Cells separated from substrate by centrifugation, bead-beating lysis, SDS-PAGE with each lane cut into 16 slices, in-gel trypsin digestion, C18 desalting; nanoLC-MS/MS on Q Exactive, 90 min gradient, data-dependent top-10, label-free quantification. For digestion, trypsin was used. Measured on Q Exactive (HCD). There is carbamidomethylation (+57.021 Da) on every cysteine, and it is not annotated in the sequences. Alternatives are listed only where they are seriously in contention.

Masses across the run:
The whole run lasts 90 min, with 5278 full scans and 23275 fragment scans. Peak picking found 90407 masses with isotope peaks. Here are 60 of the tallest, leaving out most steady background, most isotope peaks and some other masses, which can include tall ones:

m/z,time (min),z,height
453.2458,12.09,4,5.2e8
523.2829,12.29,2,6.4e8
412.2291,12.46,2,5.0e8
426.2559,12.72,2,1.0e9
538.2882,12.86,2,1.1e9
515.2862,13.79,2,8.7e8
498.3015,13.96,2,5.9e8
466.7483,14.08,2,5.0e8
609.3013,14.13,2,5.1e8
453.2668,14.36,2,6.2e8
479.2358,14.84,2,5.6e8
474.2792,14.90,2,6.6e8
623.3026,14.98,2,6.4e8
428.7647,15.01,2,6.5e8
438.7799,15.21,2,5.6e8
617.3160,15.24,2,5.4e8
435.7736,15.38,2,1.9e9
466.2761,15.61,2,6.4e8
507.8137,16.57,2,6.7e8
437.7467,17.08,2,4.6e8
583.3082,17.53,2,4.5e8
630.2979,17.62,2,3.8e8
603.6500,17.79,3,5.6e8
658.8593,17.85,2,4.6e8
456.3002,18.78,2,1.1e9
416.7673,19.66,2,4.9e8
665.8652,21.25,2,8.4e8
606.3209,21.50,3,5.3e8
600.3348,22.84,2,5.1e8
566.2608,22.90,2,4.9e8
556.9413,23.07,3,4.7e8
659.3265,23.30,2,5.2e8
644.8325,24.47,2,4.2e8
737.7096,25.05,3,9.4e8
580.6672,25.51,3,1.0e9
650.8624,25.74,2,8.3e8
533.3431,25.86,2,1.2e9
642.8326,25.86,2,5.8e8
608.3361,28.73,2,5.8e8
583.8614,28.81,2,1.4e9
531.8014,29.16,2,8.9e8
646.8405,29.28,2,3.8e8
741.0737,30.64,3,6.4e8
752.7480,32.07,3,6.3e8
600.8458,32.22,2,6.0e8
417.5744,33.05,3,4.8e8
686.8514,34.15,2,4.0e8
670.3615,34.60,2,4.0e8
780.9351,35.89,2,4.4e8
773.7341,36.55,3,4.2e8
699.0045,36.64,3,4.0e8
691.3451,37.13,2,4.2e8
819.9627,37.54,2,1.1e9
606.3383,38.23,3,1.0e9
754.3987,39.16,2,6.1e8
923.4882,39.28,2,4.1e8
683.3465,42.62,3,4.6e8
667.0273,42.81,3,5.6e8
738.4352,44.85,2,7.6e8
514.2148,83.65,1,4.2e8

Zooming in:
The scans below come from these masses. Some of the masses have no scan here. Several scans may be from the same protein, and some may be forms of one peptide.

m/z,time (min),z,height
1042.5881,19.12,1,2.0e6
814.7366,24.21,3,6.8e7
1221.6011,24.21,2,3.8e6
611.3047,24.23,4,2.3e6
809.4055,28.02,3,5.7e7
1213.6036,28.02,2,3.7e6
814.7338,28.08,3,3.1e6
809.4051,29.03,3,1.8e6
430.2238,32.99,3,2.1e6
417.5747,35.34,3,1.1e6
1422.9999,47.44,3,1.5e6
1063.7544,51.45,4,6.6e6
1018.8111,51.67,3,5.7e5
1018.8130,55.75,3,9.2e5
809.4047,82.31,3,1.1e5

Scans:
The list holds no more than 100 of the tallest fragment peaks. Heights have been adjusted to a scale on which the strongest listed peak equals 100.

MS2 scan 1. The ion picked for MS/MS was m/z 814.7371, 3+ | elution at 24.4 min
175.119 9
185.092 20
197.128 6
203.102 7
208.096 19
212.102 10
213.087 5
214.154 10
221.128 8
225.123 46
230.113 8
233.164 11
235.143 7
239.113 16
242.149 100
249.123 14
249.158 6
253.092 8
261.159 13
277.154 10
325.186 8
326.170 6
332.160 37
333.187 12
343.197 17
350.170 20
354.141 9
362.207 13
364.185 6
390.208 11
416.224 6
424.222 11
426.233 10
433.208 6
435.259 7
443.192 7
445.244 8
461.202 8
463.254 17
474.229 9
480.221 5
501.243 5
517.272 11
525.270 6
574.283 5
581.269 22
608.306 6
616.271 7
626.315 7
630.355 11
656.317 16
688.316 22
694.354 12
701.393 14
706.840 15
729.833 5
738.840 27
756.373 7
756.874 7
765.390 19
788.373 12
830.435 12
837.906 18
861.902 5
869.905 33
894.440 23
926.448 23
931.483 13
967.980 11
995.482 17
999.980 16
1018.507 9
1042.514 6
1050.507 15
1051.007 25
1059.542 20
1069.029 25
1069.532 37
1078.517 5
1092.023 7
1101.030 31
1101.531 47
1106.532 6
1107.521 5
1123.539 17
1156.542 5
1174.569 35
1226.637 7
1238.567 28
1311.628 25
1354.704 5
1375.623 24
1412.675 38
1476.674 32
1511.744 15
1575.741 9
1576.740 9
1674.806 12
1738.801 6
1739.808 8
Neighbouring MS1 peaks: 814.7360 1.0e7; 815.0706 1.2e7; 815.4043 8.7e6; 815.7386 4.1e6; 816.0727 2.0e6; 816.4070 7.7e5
Matched peaks: y1 +R 175.119; y3 +GT 333.187; y4 +M[Oxidation] 480.221; y5 +T 581.269; y6 +L 694.354; y7 +A 765.390; y8 +E 894.440; y9 +T 995.482; y10 +Q 1123.539; y11 +D 1238.567; y12 +H 1375.623; y12++ 688.316; y13 +T 1476.674; y13++ 738.840; y14 +V 1575.741; y14++ 788.373; y15 +Y 1738.801; y15++ 869.905; y16++ +I 926.448; y17++ +F 999.980; y18++ +T 1050.507; y19++ +T 1101.030; b2 +LQ 242.149; b3 +T 343.197; y4-CH4SO 416.224; y5-CH4SO 517.272; y6-CH4SO 630.355; y7-CH4SO 701.393; y8-CH4SO 830.435; y9-CH4SO 931.483; y10-CH4SO 1059.542; y11-CH4SO 1174.569; y12-CH4SO 1311.628; y12-CH4SO++ 656.317; y13-CH4SO 1412.675; y13-CH4SO++ 706.840; y13-H2O++ 729.833; y14-CH4SO 1511.744; y14-CH4SO++ 756.373; y15-CH4SO 1674.806; y15-CH4SO++ 837.906; y17-CH4SO++ 967.980; y18-CH4SO++ 1018.507; y19-CH4SO++ 1069.029; y19-H2O++ 1092.023; y20-NH3++ 1156.542; b2-NH3 225.123; b3-H2O 325.186; b3-NH3 326.170; b4-H2O 426.233; b5-NH3 574.283; a2 214.154; TT-H2O internal 185.092; TT internal 203.102; QT-H2O internal 212.102; TF-CO internal 221.128; QT internal 230.113; FI-CO internal 233.164; TH internal 239.113; TF internal 249.123; IY-CO internal 249.158; HD internal 253.092; FI internal 261.159; IY internal 277.154; TTF-H2O internal 332.160; TTF internal 350.170; THD internal 354.141; TFI internal 362.207; YVT internal 364.185; FIY internal 424.222; ALTM[Oxidation] internal 433.208; TTFI internal 463.254; YVTH internal 501.243; TFIY internal 525.270; y14-CH4SO++ isotope 756.874; y18++ isotope 1051.007; y19-CH4SO++ isotope 1069.532; y19++ isotope 1101.531; y14 isotope 1576.740; y15 isotope 1739.808
ID: LQTTFIYVTHDQTEALTM[Oxidation]GTR
Reliability: 0.99
Alternative assignments: none

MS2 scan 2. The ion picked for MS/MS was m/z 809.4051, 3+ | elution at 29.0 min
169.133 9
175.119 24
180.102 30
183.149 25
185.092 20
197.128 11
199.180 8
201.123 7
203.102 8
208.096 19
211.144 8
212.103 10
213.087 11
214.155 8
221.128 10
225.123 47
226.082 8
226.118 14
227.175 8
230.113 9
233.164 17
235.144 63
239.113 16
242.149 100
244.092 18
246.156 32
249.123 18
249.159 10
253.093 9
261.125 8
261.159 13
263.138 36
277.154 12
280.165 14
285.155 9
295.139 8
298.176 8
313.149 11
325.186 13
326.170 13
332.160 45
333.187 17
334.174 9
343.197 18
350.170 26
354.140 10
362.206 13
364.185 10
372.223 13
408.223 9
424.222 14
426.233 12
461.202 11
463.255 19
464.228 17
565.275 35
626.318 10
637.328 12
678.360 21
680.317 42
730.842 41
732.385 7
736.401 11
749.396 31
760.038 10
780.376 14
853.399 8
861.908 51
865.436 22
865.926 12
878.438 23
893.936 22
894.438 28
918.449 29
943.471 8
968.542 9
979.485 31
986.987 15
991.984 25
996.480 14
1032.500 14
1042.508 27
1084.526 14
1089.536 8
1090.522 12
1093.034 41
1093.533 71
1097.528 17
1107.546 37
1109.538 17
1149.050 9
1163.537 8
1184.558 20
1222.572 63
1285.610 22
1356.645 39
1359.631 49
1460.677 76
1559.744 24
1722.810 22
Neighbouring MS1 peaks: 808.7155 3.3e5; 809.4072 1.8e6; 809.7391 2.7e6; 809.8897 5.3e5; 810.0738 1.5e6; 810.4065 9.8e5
Compared with scan 1, the neutral mass is about 16.00 Da lighter. Recurring here: that scan's b2, b3, y1 and y3. Shifted by that mass: that scan's y4 to 464.228, y5 to 565.275, y6 to 678.360, y7 to 749.396, y8 to 878.438.
Matched peaks: y1 +R 175.119; y3 +GT 333.187; y4 +M 464.228; y5 +T 565.275; y6 +L 678.360; y7 +A 749.396; y8 +E 878.438; y9 +T 979.485; y10 +Q 1107.546; y11 +D 1222.572; y12 +H 1359.631; y12++ 680.317; y13 +T 1460.677; y13++ 730.842; y14 +V 1559.744; y14++ 780.376; y15 +Y 1722.810; y15++ 861.908; y16++ +I 918.449; y17++ +F 991.984; y18++ +T 1042.508; y19++ +T 1093.034; b2 +LQ 242.149; b3 +T 343.197; y10-H2O 1089.536; y10-NH3 1090.522; y15-NH3++ 853.399; y19-NH3++ 1084.526; b2-NH3 225.123; b3-H2O 325.186; b3-NH3 326.170; b4-H2O 426.233; b15-H2O++ 865.926; a2 214.155; TT-H2O internal 185.092; VT internal 201.123; TT internal 203.102; QT-H2O internal 212.103; TF-CO internal 221.128; QT internal 230.113; FI-CO internal 233.164; YV-CO internal 235.144; TH internal 239.113; DQ internal 244.092; TF internal 249.123; IY-CO internal 249.159; HD internal 253.093; FI internal 261.159; YV internal 263.138; IY internal 277.154; TTF-H2O internal 332.160; TTF internal 350.170; THD internal 354.140; TFI internal 362.206; YVT internal 364.185; FIY internal 424.222; TTFI internal 463.255; y19++ isotope 1093.533
ID: LQTTFIYVTHDQTEALTMGTR
Reliability: 0.99
Alternative assignments: none

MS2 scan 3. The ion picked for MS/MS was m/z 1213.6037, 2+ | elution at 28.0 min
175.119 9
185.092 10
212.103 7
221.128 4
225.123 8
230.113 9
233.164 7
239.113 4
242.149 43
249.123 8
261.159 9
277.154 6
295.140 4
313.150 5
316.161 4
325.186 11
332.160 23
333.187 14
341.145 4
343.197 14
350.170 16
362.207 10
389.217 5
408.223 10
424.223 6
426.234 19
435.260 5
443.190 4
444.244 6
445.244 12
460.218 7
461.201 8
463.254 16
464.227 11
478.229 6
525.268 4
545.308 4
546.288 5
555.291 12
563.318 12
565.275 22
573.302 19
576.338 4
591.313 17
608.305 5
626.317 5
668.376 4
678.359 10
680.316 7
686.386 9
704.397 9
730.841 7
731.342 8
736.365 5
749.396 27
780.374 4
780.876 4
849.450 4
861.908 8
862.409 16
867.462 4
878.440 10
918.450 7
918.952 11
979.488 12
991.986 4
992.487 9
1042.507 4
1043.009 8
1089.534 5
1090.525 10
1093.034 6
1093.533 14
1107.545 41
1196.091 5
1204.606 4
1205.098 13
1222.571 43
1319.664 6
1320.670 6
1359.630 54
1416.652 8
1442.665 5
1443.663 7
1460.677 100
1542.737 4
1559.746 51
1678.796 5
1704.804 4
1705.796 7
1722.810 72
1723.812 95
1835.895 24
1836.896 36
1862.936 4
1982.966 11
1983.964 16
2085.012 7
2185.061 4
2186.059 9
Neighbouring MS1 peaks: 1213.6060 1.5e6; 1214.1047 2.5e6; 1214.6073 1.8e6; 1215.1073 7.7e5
Same neutral mass as scan 2, in a different charge state. Recurring here: that scan's y14, y14++, y15, y15++, y16++, y17++, y18++ and y19++.
Matched peaks: y1 +R 175.119; y3 +GT 333.187; y4 +M 464.227; y5 +T 565.275; y6 +L 678.359; y7 +A 749.396; y8 +E 878.440; y9 +T 979.488; y10 +Q 1107.545; y11 +D 1222.571; y12 +H 1359.630; y12++ 680.316; y13 +T 1460.677; y13++ 730.841; y14 +V 1559.746; y14++ 780.374; y15 +Y 1722.810; y15++ 861.908; y16 +I 1835.895; y16++ 918.450; y17 +F 1982.966; y17++ 991.986; y18++ +T 1042.507; y19 +T 2185.061; y19++ 1093.034; b2 +LQ 242.149; b3 +T 343.197; b4 +T 444.244; b5 +F 591.313; b6 +I 704.397; b7 +Y 867.462; b11 1319.664; y3-NH3 316.161; y10-H2O 1089.534; y10-NH3 1090.525; y13-H2O 1442.665; y13-NH3 1443.663; y15-H2O 1704.804; y15-NH3 1705.796; b2-NH3 225.123; b3-H2O 325.186; b4-H2O 426.234; b5-H2O 573.302; b6-H2O 686.386; b7-H2O 849.450; a5 563.318; prec-H2O++ 1204.606; prec-NH3++ 1205.098; QT-H2O internal 212.103; TF-CO internal 221.128; QT internal 230.113; FI-CO internal 233.164; TH internal 239.113; TF internal 249.123; FI internal 261.159; IY internal 277.154; TTF-H2O internal 332.160; TTF internal 350.170; TFI internal 362.207; FIY internal 424.223; TTFI internal 463.254; QTTF internal 478.229; TFIY internal 525.268; y13++ isotope 731.342; y14++ isotope 780.876; y15++ isotope 862.409; y16++ isotope 918.952; y18++ isotope 1043.009; y19++ isotope 1093.533; b11 isotope 1320.670; y15 isotope 1723.812; y16 isotope 1836.896; y17 isotope 1983.964; y19 isotope 2186.059
ID: LQTTFIYVTHDQTEALTMGTR
Reliability: 0.99
Alternative assignments: none

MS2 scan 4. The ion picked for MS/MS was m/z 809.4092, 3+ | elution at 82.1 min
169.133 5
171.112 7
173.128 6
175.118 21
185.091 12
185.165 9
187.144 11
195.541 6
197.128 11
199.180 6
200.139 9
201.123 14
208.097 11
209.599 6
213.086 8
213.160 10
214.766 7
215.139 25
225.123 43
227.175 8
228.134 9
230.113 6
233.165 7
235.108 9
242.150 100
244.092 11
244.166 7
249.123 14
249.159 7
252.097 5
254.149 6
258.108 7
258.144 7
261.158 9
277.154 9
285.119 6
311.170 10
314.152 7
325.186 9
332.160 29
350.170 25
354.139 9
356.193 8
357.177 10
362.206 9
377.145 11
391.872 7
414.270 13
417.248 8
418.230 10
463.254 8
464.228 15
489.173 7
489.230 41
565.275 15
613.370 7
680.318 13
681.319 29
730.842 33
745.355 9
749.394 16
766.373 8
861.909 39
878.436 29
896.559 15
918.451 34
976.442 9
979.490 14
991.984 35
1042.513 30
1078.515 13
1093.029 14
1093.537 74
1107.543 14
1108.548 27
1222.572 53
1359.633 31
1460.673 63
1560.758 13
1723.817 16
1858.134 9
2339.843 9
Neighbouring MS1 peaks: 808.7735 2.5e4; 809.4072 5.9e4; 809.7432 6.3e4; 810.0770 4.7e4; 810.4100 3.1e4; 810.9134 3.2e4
Same precursor as scan 2, but 53 min later. The peaks in common include scan 2's y12++, y13, y13++, y15++, y16++, y17++, y18++ and y19++.
Matched peaks: y1 +R 175.118; y4 +MGT 464.228; y5 +T 565.275; y7 +AL 749.394; y8 +E 878.436; y9 +T 979.490; y10 +Q 1107.543; y11 +D 1222.572; y12 +H 1359.633; y12++ 680.318; y13 +T 1460.673; y13++ 730.842; y15++ +YV 861.909; y16++ +I 918.451; y17++ +F 991.984; y18++ +T 1042.513; y19++ +T 1093.029; b2 +LQ 242.150; b2-NH3 225.123; b3-H2O 325.186; b13-NH3++ 766.373; VT-CO internal 173.128; LT-CO internal 187.144; LT-H2O internal 197.128; VT internal 201.123; LT internal 215.139; QT internal 230.113; FI-CO internal 233.165; DQ internal 244.092; TF internal 249.123; IY-CO internal 249.159; FI internal 261.158; IY internal 277.154; TTF-H2O internal 332.160; TTF internal 350.170; THD internal 354.139; TFI internal 362.206; TTFI internal 463.254
ID: LQTTFIYVTHDQTEALTMGTR
Reliability: 0.99
Alternative assignments: none

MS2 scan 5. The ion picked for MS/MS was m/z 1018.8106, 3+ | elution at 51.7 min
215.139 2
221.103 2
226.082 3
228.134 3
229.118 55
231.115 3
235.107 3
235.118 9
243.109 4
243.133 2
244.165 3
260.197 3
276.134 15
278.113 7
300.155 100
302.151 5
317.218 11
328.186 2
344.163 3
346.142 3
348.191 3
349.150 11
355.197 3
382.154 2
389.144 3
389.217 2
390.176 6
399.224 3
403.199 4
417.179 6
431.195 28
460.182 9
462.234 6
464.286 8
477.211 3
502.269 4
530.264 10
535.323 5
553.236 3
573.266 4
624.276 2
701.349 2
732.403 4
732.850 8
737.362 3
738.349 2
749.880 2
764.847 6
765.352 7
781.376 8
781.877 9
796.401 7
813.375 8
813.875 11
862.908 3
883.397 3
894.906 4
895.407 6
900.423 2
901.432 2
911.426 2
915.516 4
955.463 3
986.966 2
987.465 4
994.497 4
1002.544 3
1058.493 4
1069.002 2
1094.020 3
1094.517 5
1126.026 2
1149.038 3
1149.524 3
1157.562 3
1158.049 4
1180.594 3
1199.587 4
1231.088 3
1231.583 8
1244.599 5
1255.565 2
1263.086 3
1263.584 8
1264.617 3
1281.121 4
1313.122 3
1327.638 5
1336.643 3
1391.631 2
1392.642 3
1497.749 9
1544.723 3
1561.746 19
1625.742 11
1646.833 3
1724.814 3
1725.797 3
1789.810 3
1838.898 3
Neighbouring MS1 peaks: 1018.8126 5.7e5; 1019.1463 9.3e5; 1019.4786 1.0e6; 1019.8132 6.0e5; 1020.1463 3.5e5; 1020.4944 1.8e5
Matched peaks: y2 +LK 260.197; y3 +G 317.218; y4 +F 464.286; y5 +A 535.323; y7 +NM[Oxidation] 796.401; y8 +D 911.426; y9 +F 1058.493; y10 +V 1157.562; y11 +S 1244.599; y12 +M[Oxidation] 1391.631; y13++ +H 764.847; y14 +P 1625.742; y14++ 813.375; y15++ +Y 894.906; y17++ +AL 986.966; y21++ 1263.086; b2 +DI 229.118; b3 +A 300.155; b4 +M 431.195; b5 +V 530.264; y7-CH4SO 732.403; y9-CH4SO 994.497; y11-CH4SO 1180.594; y12-CH4SO 1327.638; y13-CH4SO++ 732.850; y14-CH4SO 1561.746; y14-CH4SO++ 781.376; y15-CH4SO 1724.814; y15-CH4SO++ 862.908; y21-CH4SO++ 1231.088; a4 403.199; a5 502.269; MV internal 231.115; YA internal 235.107; PH internal 235.118; QN internal 243.109; FQ internal 276.134; NY internal 278.113; AMV internal 302.151; YAL internal 348.191; NYA internal 349.150; PHM[Oxidation] internal 382.154; AFGL internal 389.217; FQN internal 390.176; NYAL internal 462.234; QNYA internal 477.211; FQNY internal 553.236; y13++ isotope 765.352; y14-CH4SO++ isotope 781.877; y14++ isotope 813.875; y15++ isotope 895.407; y17++ isotope 987.465; y21-CH4SO++ isotope 1231.583; y21++ isotope 1263.584; y12 isotope 1392.642
ID: DIAMVFQNYALYPHM[Oxidation]SVFDNM[Oxidation]AFGLK
Reliability: 0.99
Alternative assignments: none

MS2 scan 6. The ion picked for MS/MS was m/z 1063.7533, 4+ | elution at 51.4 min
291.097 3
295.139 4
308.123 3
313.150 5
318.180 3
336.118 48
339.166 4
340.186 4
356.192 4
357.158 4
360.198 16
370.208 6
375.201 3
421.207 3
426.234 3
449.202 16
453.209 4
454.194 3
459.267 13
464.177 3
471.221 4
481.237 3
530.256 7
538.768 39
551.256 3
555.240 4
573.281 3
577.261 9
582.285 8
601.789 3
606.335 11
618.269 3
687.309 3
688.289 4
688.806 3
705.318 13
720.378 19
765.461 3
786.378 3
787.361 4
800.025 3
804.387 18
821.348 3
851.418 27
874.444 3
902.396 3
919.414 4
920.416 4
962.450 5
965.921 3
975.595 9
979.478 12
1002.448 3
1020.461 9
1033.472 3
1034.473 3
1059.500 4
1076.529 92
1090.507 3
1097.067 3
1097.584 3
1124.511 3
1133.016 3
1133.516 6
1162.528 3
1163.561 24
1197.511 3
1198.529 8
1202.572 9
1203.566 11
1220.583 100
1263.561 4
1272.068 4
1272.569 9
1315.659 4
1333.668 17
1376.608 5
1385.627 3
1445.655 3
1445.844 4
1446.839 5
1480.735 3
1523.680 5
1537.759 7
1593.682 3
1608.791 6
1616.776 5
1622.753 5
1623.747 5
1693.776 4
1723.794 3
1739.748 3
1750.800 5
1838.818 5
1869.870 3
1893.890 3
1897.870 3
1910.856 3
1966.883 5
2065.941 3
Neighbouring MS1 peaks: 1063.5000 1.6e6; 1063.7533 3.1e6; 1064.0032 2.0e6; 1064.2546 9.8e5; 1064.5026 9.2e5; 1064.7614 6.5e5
Matched peaks: y3 +NAR 360.198; y4 +V 459.267; y5 +F 606.335; y6 +N 720.378; y7 +M 851.418; y8 +Q 979.478; y9 +P 1076.529; y9++ 538.768; y10 +S 1163.561; y10++ 582.285; y11 +G 1220.583; y12 +I 1333.668; y13 +F 1480.735; y14 +G 1537.759; y15 +A 1608.791; y30++ 1723.794; b3 +DGY 336.118; b4 +I 449.202; b5 +Q 577.261; b6 +Q 705.318; b7 +V 804.387; b8 +D 919.414; b9 +T 1020.461; b16 1893.890; b19++ +PCN 1133.016; b20++ +M 1198.529; b21++ +F 1272.068; b24++ +VAG 1385.627; y8-NH3 962.450; y9-NH3 1059.500; y9-NH3++ 530.256; y10-H2O++ 573.281; y11-H2O 1202.572; y11-NH3 1203.566; y11-H2O++ 601.789; y12-H2O 1315.659; b6-H2O 687.309; b6-NH3 688.289; b7-H2O 786.378; b7-NH3 787.361; b8-NH3 902.396; b9-H2O 1002.448; b21-NH3++ 1263.561; a3 308.123; a4 421.207; PTN-H2O internal 295.139; PTN internal 313.150; FVA internal 318.180; QQV internal 356.192; PQM internal 357.158; IQQ internal 370.208; FVAG internal 375.201; PTNL internal 426.234; QQVD internal 471.221; PQMNF internal 618.269; b8 isotope 920.416; b19++ isotope 1133.516; b21++ isotope 1272.569
ID: DGYIQQVDTPTNLYERPCNMFVAGFIGSPQMNFVNAR as its M+2 isotope
Reliability: 0.99
Alternative assignments: none

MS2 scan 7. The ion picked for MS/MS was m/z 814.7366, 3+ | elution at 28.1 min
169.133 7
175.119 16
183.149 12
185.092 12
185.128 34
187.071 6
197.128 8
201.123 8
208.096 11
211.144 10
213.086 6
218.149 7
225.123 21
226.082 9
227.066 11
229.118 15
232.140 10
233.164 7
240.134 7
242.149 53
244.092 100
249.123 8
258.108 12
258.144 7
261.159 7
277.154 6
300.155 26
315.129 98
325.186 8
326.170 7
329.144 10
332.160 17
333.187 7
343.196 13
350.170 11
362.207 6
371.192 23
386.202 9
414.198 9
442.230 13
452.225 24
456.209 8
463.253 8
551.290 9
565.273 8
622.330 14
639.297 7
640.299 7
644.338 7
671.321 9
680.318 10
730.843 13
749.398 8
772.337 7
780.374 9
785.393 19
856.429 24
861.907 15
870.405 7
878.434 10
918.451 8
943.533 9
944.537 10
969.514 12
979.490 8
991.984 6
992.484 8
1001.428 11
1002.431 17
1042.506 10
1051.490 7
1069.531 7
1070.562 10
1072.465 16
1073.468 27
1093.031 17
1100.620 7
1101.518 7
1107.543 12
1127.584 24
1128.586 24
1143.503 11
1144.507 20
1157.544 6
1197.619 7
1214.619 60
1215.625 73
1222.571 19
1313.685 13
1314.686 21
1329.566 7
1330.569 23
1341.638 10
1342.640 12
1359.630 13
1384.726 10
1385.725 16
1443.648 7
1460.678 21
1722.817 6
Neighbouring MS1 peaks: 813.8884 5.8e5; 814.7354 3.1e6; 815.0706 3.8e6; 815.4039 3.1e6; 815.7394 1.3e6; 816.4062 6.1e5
Matched peaks: nothing assigned
ID: no confident match

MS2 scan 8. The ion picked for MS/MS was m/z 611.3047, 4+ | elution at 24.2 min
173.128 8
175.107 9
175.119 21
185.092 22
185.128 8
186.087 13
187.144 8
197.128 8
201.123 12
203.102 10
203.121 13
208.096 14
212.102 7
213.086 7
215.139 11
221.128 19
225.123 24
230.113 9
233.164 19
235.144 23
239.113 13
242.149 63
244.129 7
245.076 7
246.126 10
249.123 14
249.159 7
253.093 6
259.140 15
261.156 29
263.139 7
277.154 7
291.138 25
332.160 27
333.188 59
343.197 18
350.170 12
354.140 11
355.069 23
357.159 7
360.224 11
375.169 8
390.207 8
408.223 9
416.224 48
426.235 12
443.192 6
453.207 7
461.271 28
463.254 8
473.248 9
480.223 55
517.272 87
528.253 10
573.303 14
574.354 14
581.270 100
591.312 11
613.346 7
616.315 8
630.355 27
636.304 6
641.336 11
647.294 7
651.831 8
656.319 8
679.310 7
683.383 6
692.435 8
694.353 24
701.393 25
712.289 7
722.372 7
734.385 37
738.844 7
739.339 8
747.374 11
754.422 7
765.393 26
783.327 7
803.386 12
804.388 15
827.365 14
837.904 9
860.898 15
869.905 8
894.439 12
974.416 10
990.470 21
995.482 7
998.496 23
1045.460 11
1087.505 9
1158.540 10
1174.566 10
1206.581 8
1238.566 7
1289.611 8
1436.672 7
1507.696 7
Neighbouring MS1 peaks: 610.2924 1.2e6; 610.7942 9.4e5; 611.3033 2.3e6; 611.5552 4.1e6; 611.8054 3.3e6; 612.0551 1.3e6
Same neutral mass as scan 1, in a different charge state and at about the same time. The peaks in common include scan 1's y5, y6, y7, y8, y9, y11, y13++ and y15++.
Matched peaks: y1 +R 175.119; y3 +GT 333.188; y4 +M[Oxidation] 480.223; y5 +T 581.270; y5++ 291.138; y6 +L 694.353; y7 +A 765.393; y8 +E 894.439; y9 +T 995.482; y11 +DQ 1238.566; y13++ +TH 738.844; y15++ +YV 869.905; b2 +LQ 242.149; b3 +T 343.197; b5 +TF 591.312; y2-NH3 259.140; y4-CH4SO 416.224; y5-CH4SO 517.272; y6-CH4SO 630.355; y7-CH4SO 701.393; y7-H2O 747.374; y11-CH4SO 1174.566; y12-H2O++ 679.310; y15-CH4SO++ 837.904; y15-H2O++ 860.898; b2-NH3 225.123; b4-H2O 426.235; b5-H2O 573.303; TTF-H2O internal 332.160; TTF internal 350.170; THD internal 354.140; VTHD internal 453.207; TTFI internal 463.254
ID: LQTTFIYVTHDQTEALTM[Oxidation]GTR
Reliability: 0.99
Alternative assignments: none

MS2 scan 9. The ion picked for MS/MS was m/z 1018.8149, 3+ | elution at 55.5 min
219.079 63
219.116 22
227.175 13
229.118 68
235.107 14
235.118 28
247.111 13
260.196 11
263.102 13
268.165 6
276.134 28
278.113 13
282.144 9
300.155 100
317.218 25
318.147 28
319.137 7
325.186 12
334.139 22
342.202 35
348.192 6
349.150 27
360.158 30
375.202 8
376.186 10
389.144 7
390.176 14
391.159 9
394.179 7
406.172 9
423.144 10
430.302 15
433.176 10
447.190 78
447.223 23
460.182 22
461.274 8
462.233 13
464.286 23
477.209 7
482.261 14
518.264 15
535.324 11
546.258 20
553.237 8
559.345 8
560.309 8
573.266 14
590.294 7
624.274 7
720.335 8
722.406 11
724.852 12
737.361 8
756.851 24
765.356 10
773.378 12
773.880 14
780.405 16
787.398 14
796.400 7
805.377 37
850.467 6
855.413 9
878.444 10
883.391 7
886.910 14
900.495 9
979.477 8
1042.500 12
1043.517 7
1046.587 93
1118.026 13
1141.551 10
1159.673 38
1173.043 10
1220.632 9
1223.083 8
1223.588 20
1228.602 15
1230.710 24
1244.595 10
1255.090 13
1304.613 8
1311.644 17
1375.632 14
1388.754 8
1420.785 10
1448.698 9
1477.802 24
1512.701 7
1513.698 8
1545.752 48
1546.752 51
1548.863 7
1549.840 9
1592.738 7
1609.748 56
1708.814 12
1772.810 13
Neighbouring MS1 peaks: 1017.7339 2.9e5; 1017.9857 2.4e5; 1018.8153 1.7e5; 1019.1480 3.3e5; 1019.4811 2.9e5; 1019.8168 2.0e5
The same precursor as scan 5, but 4 min later. A modification may sit on another residue here, which would move the fragments between the two sites. Shared peaks include scan 5's b2, b3, y2, y3, y4 and y5.
Matched peaks: y2 +LK 260.196; y3 +G 317.218; y4 +F 464.286; y5 +A 535.324; y5++ 268.165; y7 +NM 780.405; y9 +FD 1042.500; y11 +SV 1228.602; y12 +M[Oxidation] 1375.632; y13 +H 1512.701; y13++ 756.851; y14 +P 1609.748; y14++ 805.377; y15 +Y 1772.810; y15++ 886.910; y21++ 1255.090; y22++ +V 1304.613; b2 +DI 229.118; b3 +A 300.155; b4 +M[Oxidation] 447.190; b5 +V 546.258; y12-CH4SO 1311.644; y13-CH4SO 1448.698; y13-CH4SO++ 724.852; y14-CH4SO 1545.752; y14-CH4SO++ 773.378; y15-CH4SO 1708.814; y20-NH3++ 1173.043; y21-CH4SO++ 1223.083; b3-H2O 282.144; b5-CH4SO 482.261; a5 518.264; AFG internal 276.134; AM[Oxidation]V internal 318.147; YAL internal 348.192; NYA internal 349.150; VFQ internal 375.202; FQN internal 390.176; M[Oxidation]VF internal 394.179; QNY internal 406.172; NYAL internal 462.233; QNYA internal 477.209; FQNY internal 553.237; y14-CH4SO++ isotope 773.880; y21-CH4SO++ isotope 1223.588; y13 isotope 1513.698; y14-CH4SO isotope 1546.752
ID: DIAM[Oxidation]VFQNYALYPHM[Oxidation]SVFDNMAFGLK
Reliability: 0.99
Alternative assignments: none

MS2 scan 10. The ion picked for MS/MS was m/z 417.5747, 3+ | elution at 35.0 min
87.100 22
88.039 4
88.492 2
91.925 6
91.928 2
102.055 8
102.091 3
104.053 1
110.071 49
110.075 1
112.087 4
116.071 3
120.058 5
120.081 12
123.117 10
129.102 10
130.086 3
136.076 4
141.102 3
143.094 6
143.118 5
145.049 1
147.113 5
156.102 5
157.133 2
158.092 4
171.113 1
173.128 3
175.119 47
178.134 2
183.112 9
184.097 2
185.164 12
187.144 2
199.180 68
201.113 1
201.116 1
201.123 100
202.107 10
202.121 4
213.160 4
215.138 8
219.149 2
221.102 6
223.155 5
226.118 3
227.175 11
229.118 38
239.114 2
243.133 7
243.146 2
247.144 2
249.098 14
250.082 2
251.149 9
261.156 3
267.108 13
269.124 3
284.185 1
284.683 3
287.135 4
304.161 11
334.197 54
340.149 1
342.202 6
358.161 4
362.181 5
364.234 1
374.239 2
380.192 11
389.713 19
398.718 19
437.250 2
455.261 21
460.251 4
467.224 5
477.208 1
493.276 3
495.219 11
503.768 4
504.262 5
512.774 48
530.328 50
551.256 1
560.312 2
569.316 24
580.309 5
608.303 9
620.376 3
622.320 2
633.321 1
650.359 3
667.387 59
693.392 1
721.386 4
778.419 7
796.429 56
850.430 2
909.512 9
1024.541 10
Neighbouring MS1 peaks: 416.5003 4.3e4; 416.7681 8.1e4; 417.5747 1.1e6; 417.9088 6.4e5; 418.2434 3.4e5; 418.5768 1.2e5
Matched peaks: y1 +R 175.119; y2 +E 304.161; y4 +LL 530.328; y5 +H 667.387; y5++ 334.197; y6 +E 796.429; y6++ 398.718; y7 +I 909.512; y7++ 455.261; y8 +D 1024.541; y8++ 512.774; y9++ +L 569.316; b2 +IL 227.175; b3 +D 342.202; b6 +IEH 721.386; y1-NH3 158.092; y2-NH3 287.135; y5-NH3 650.359; y6-H2O 778.419; y6-H2O++ 389.713; y8-H2O++ 503.768; y8-NH3++ 504.262; y9-H2O++ 560.312; a2 199.180; a6 693.392; LD-CO internal 201.123; IE-CO internal 215.138; HL-CO internal 223.155; LD internal 229.118; EH-CO internal 239.114; IE internal 243.133; EH-H2O internal 249.098; HL internal 251.149; EH internal 267.108; DIE-H2O internal 340.149; DIE internal 358.161; IEH-H2O internal 362.181; HLL internal 364.234; IEH internal 380.192; IEHL internal 493.276; DIEH internal 495.219; immonium D 88.039; immonium E 102.055; immonium H 110.071; immonium R-NH3 112.087
ID: ILDIEHLLER
Reliability: 0.99
Alternative assignments: none

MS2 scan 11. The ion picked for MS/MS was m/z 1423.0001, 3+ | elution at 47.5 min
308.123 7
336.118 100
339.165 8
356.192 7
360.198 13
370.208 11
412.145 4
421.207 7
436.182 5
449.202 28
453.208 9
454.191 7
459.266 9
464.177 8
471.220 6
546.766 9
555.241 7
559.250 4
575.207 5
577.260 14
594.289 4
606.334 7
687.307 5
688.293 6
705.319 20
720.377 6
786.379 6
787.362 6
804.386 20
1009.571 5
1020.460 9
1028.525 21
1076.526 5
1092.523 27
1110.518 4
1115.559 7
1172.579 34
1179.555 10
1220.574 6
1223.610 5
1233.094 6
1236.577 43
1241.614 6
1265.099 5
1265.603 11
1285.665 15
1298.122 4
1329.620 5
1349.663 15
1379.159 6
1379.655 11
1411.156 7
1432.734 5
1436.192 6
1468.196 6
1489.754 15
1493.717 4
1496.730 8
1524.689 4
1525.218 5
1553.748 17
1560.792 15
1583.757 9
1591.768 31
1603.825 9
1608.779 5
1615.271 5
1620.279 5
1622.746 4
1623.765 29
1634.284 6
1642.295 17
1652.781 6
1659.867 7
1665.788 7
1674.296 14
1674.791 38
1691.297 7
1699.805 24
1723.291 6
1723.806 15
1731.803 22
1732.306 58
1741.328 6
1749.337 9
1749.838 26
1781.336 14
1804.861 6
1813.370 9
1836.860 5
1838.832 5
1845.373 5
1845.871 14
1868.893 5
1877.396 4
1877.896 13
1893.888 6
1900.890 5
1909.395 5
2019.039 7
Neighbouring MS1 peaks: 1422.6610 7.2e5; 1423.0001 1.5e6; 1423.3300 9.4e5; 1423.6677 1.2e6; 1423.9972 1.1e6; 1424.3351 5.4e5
Matched peaks: y3 +NAR 360.198; y4 +V 459.266; y5 +F 606.334; y6 +N 720.377; y9 +PQM[Oxidation] 1092.523; y9++ 546.766; y10 +S 1179.555; y11 +G 1236.577; y12 +I 1349.663; y13 +F 1496.730; y14 +G 1553.748; y22++ 1265.099; y23++ +E 1329.620; y24++ +Y 1411.156; y28++ 1623.765; y29++ +T 1674.296; y30++ +D 1731.803; y31++ +V 1781.336; y32++ +Q 1845.373; y33++ +Q 1909.395; b3 +DGY 336.118; b4 +I 449.202; b5 +Q 577.260; b6 +Q 705.319; b7 +V 804.386; b9 +DT 1020.460; b16 1893.888; y9-CH4SO 1028.525; y10-CH4SO 1115.559; y11-CH4SO 1172.579; y12-CH4SO 1285.665; y13-CH4SO 1432.734; y14-CH4SO 1489.754; y15-CH4SO 1560.792; y16-CH4SO 1659.867; y22-CH4SO++ 1233.094; y24-CH4SO++ 1379.159; y28-CH4SO++ 1591.768; y29-CH4SO++ 1642.295; y29-NH3++ 1665.788; y30-CH4SO++ 1699.805; y30-NH3++ 1723.291; y31-CH4SO++ 1749.337; y32-CH4SO++ 1813.370; y32-NH3++ 1836.860; y33-CH4SO++ 1877.396; y33-NH3++ 1900.890; b5-H2O 559.250; b6-H2O 687.307; b6-NH3 688.293; b7-H2O 786.379; b7-NH3 787.362; b30-H2O++ 1691.297; a3 308.123; a4 421.207; QQV internal 356.192; IQQ internal 370.208; QQVD internal 471.220; y22++ isotope 1265.603; y24-CH4SO++ isotope 1379.655; y29++ isotope 1674.791; y30-NH3++ isotope 1723.806; y30++ isotope 1732.306; y31-CH4SO++ isotope 1749.838; y32++ isotope 1845.871; y33-CH4SO++ isotope 1877.896
ID: DGYIQQVDTPTNLYERPCNMFVAGFIGSPQM[Oxidation]NFVNAR as its M+1 isotope
Reliability: 0.98
Alternative assignments: none

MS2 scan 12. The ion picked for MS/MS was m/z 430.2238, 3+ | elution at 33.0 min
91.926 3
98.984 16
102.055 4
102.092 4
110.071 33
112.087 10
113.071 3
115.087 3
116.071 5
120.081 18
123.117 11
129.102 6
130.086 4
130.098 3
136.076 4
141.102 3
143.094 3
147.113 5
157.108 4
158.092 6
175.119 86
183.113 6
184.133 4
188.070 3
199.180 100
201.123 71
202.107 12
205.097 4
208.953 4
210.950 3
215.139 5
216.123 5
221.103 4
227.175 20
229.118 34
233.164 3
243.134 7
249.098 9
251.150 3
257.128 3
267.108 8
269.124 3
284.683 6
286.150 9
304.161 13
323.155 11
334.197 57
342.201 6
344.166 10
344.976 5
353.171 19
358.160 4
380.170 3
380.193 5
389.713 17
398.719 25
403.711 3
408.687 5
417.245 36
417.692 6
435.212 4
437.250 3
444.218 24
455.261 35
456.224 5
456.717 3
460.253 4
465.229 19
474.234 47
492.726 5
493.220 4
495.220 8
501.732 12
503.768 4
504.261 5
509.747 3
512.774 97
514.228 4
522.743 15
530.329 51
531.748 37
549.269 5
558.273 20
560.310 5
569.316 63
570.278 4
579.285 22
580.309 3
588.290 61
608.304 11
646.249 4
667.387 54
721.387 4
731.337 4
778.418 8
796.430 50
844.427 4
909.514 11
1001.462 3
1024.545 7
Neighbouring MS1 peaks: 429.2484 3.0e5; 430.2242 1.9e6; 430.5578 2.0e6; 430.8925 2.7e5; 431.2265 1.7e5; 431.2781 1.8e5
Compared with scan 10, this peptide measures about 37.95 Da heavier. Shared peaks include scan 10's y2, y4, y5, y5++, y6, y6++, y7 and y7++. Moved by the same mass, divided by the ion's charge: that scan's y8++ to 531.748, y9++ to 588.290.
Matched peaks: y1 +R 175.119; y2 +E 304.161; y3 +L 417.245; y4 +L 530.329; y5 +H 667.387; y5++ 334.197; y6 +E 796.430; y6++ 398.719; y7 +I 909.514; y7++ 455.261; y8++ +D[Cation:Ca] 531.748; y9++ +L 588.290; b2 +IL 227.175; b6++ 380.170; y1-H2O 157.108; y1-NH3 158.092; y2-H2O 286.150; y6-H2O 778.418; y6-H2O++ 389.713; y8-H2O++ 522.743; y9-H2O++ 579.285; a2 199.180; IE-CO internal 215.139; IE internal 243.134; EH-H2O internal 249.098; HL internal 251.150; EH internal 267.108; IEH internal 380.193; immonium E 102.055; immonium H 110.071; immonium R-NH3 112.087
ID: ILDIEHLLER plus a calcium ion in place of two protons (+37.947 Da), site not determined
Reliability: 0.90
Alternative assignments: none

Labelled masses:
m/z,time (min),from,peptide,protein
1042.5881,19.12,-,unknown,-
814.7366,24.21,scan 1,LQTTFIYVTHDQTEALTM[Oxidation]GTR,ABC transporter related protein (A3DGK4)
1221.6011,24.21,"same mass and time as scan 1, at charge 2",LQTTFIYVTHDQTEALTM[Oxidation]GTR,ABC transporter related protein (A3DGK4)
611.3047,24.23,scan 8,LQTTFIYVTHDQTEALTM[Oxidation]GTR,ABC transporter related protein (A3DGK4)
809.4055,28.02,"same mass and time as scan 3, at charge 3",LQTTFIYVTHDQTEALTMGTR,ABC transporter related protein (A3DGK4)
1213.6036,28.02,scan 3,LQTTFIYVTHDQTEALTMGTR,ABC transporter related protein (A3DGK4)
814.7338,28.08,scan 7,unknown,-
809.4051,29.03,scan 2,LQTTFIYVTHDQTEALTMGTR,ABC transporter related protein (A3DGK4)
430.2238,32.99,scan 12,"ILDIEHLLER, carrying a calcium ion in place of two protons (+37.947 Da) at an undetermined site",ABC transporter related protein (A3DGK4)
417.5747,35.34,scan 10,ILDIEHLLER,ABC transporter related protein (A3DGK4)
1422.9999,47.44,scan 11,DGYIQQVDTPTNLYERPCNMFVAGFIGSPQM[Oxidation]NFVNAR as its M+1 isotope,ABC transporter related protein (A3DGK4)
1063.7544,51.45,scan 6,DGYIQQVDTPTNLYERPCNMFVAGFIGSPQMNFVNAR as its M+2 isotope,ABC transporter related protein (A3DGK4)
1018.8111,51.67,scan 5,DIAMVFQNYALYPHM[Oxidation]SVFDNM[Oxidation]AFGLK,ABC transporter related protein (A3DGK4)
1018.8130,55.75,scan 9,DIAM[Oxidation]VFQNYALYPHM[Oxidation]SVFDNMAFGLK,ABC transporter related protein (A3DGK4)
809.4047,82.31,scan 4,LQTTFIYVTHDQTEALTMGTR,ABC transporter related protein (A3DGK4)

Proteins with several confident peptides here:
- Scans 1, 2, 3, 4, 5, 6, 8, 9, 10, 11 and 12: 4 peptides of ABC transporter related protein (Cthe_1862, A3DGK4, Acetivibrio thermocellus). These scans cover residues 77-102, 121-130, 184-204 and 210-246 of its 370 residues.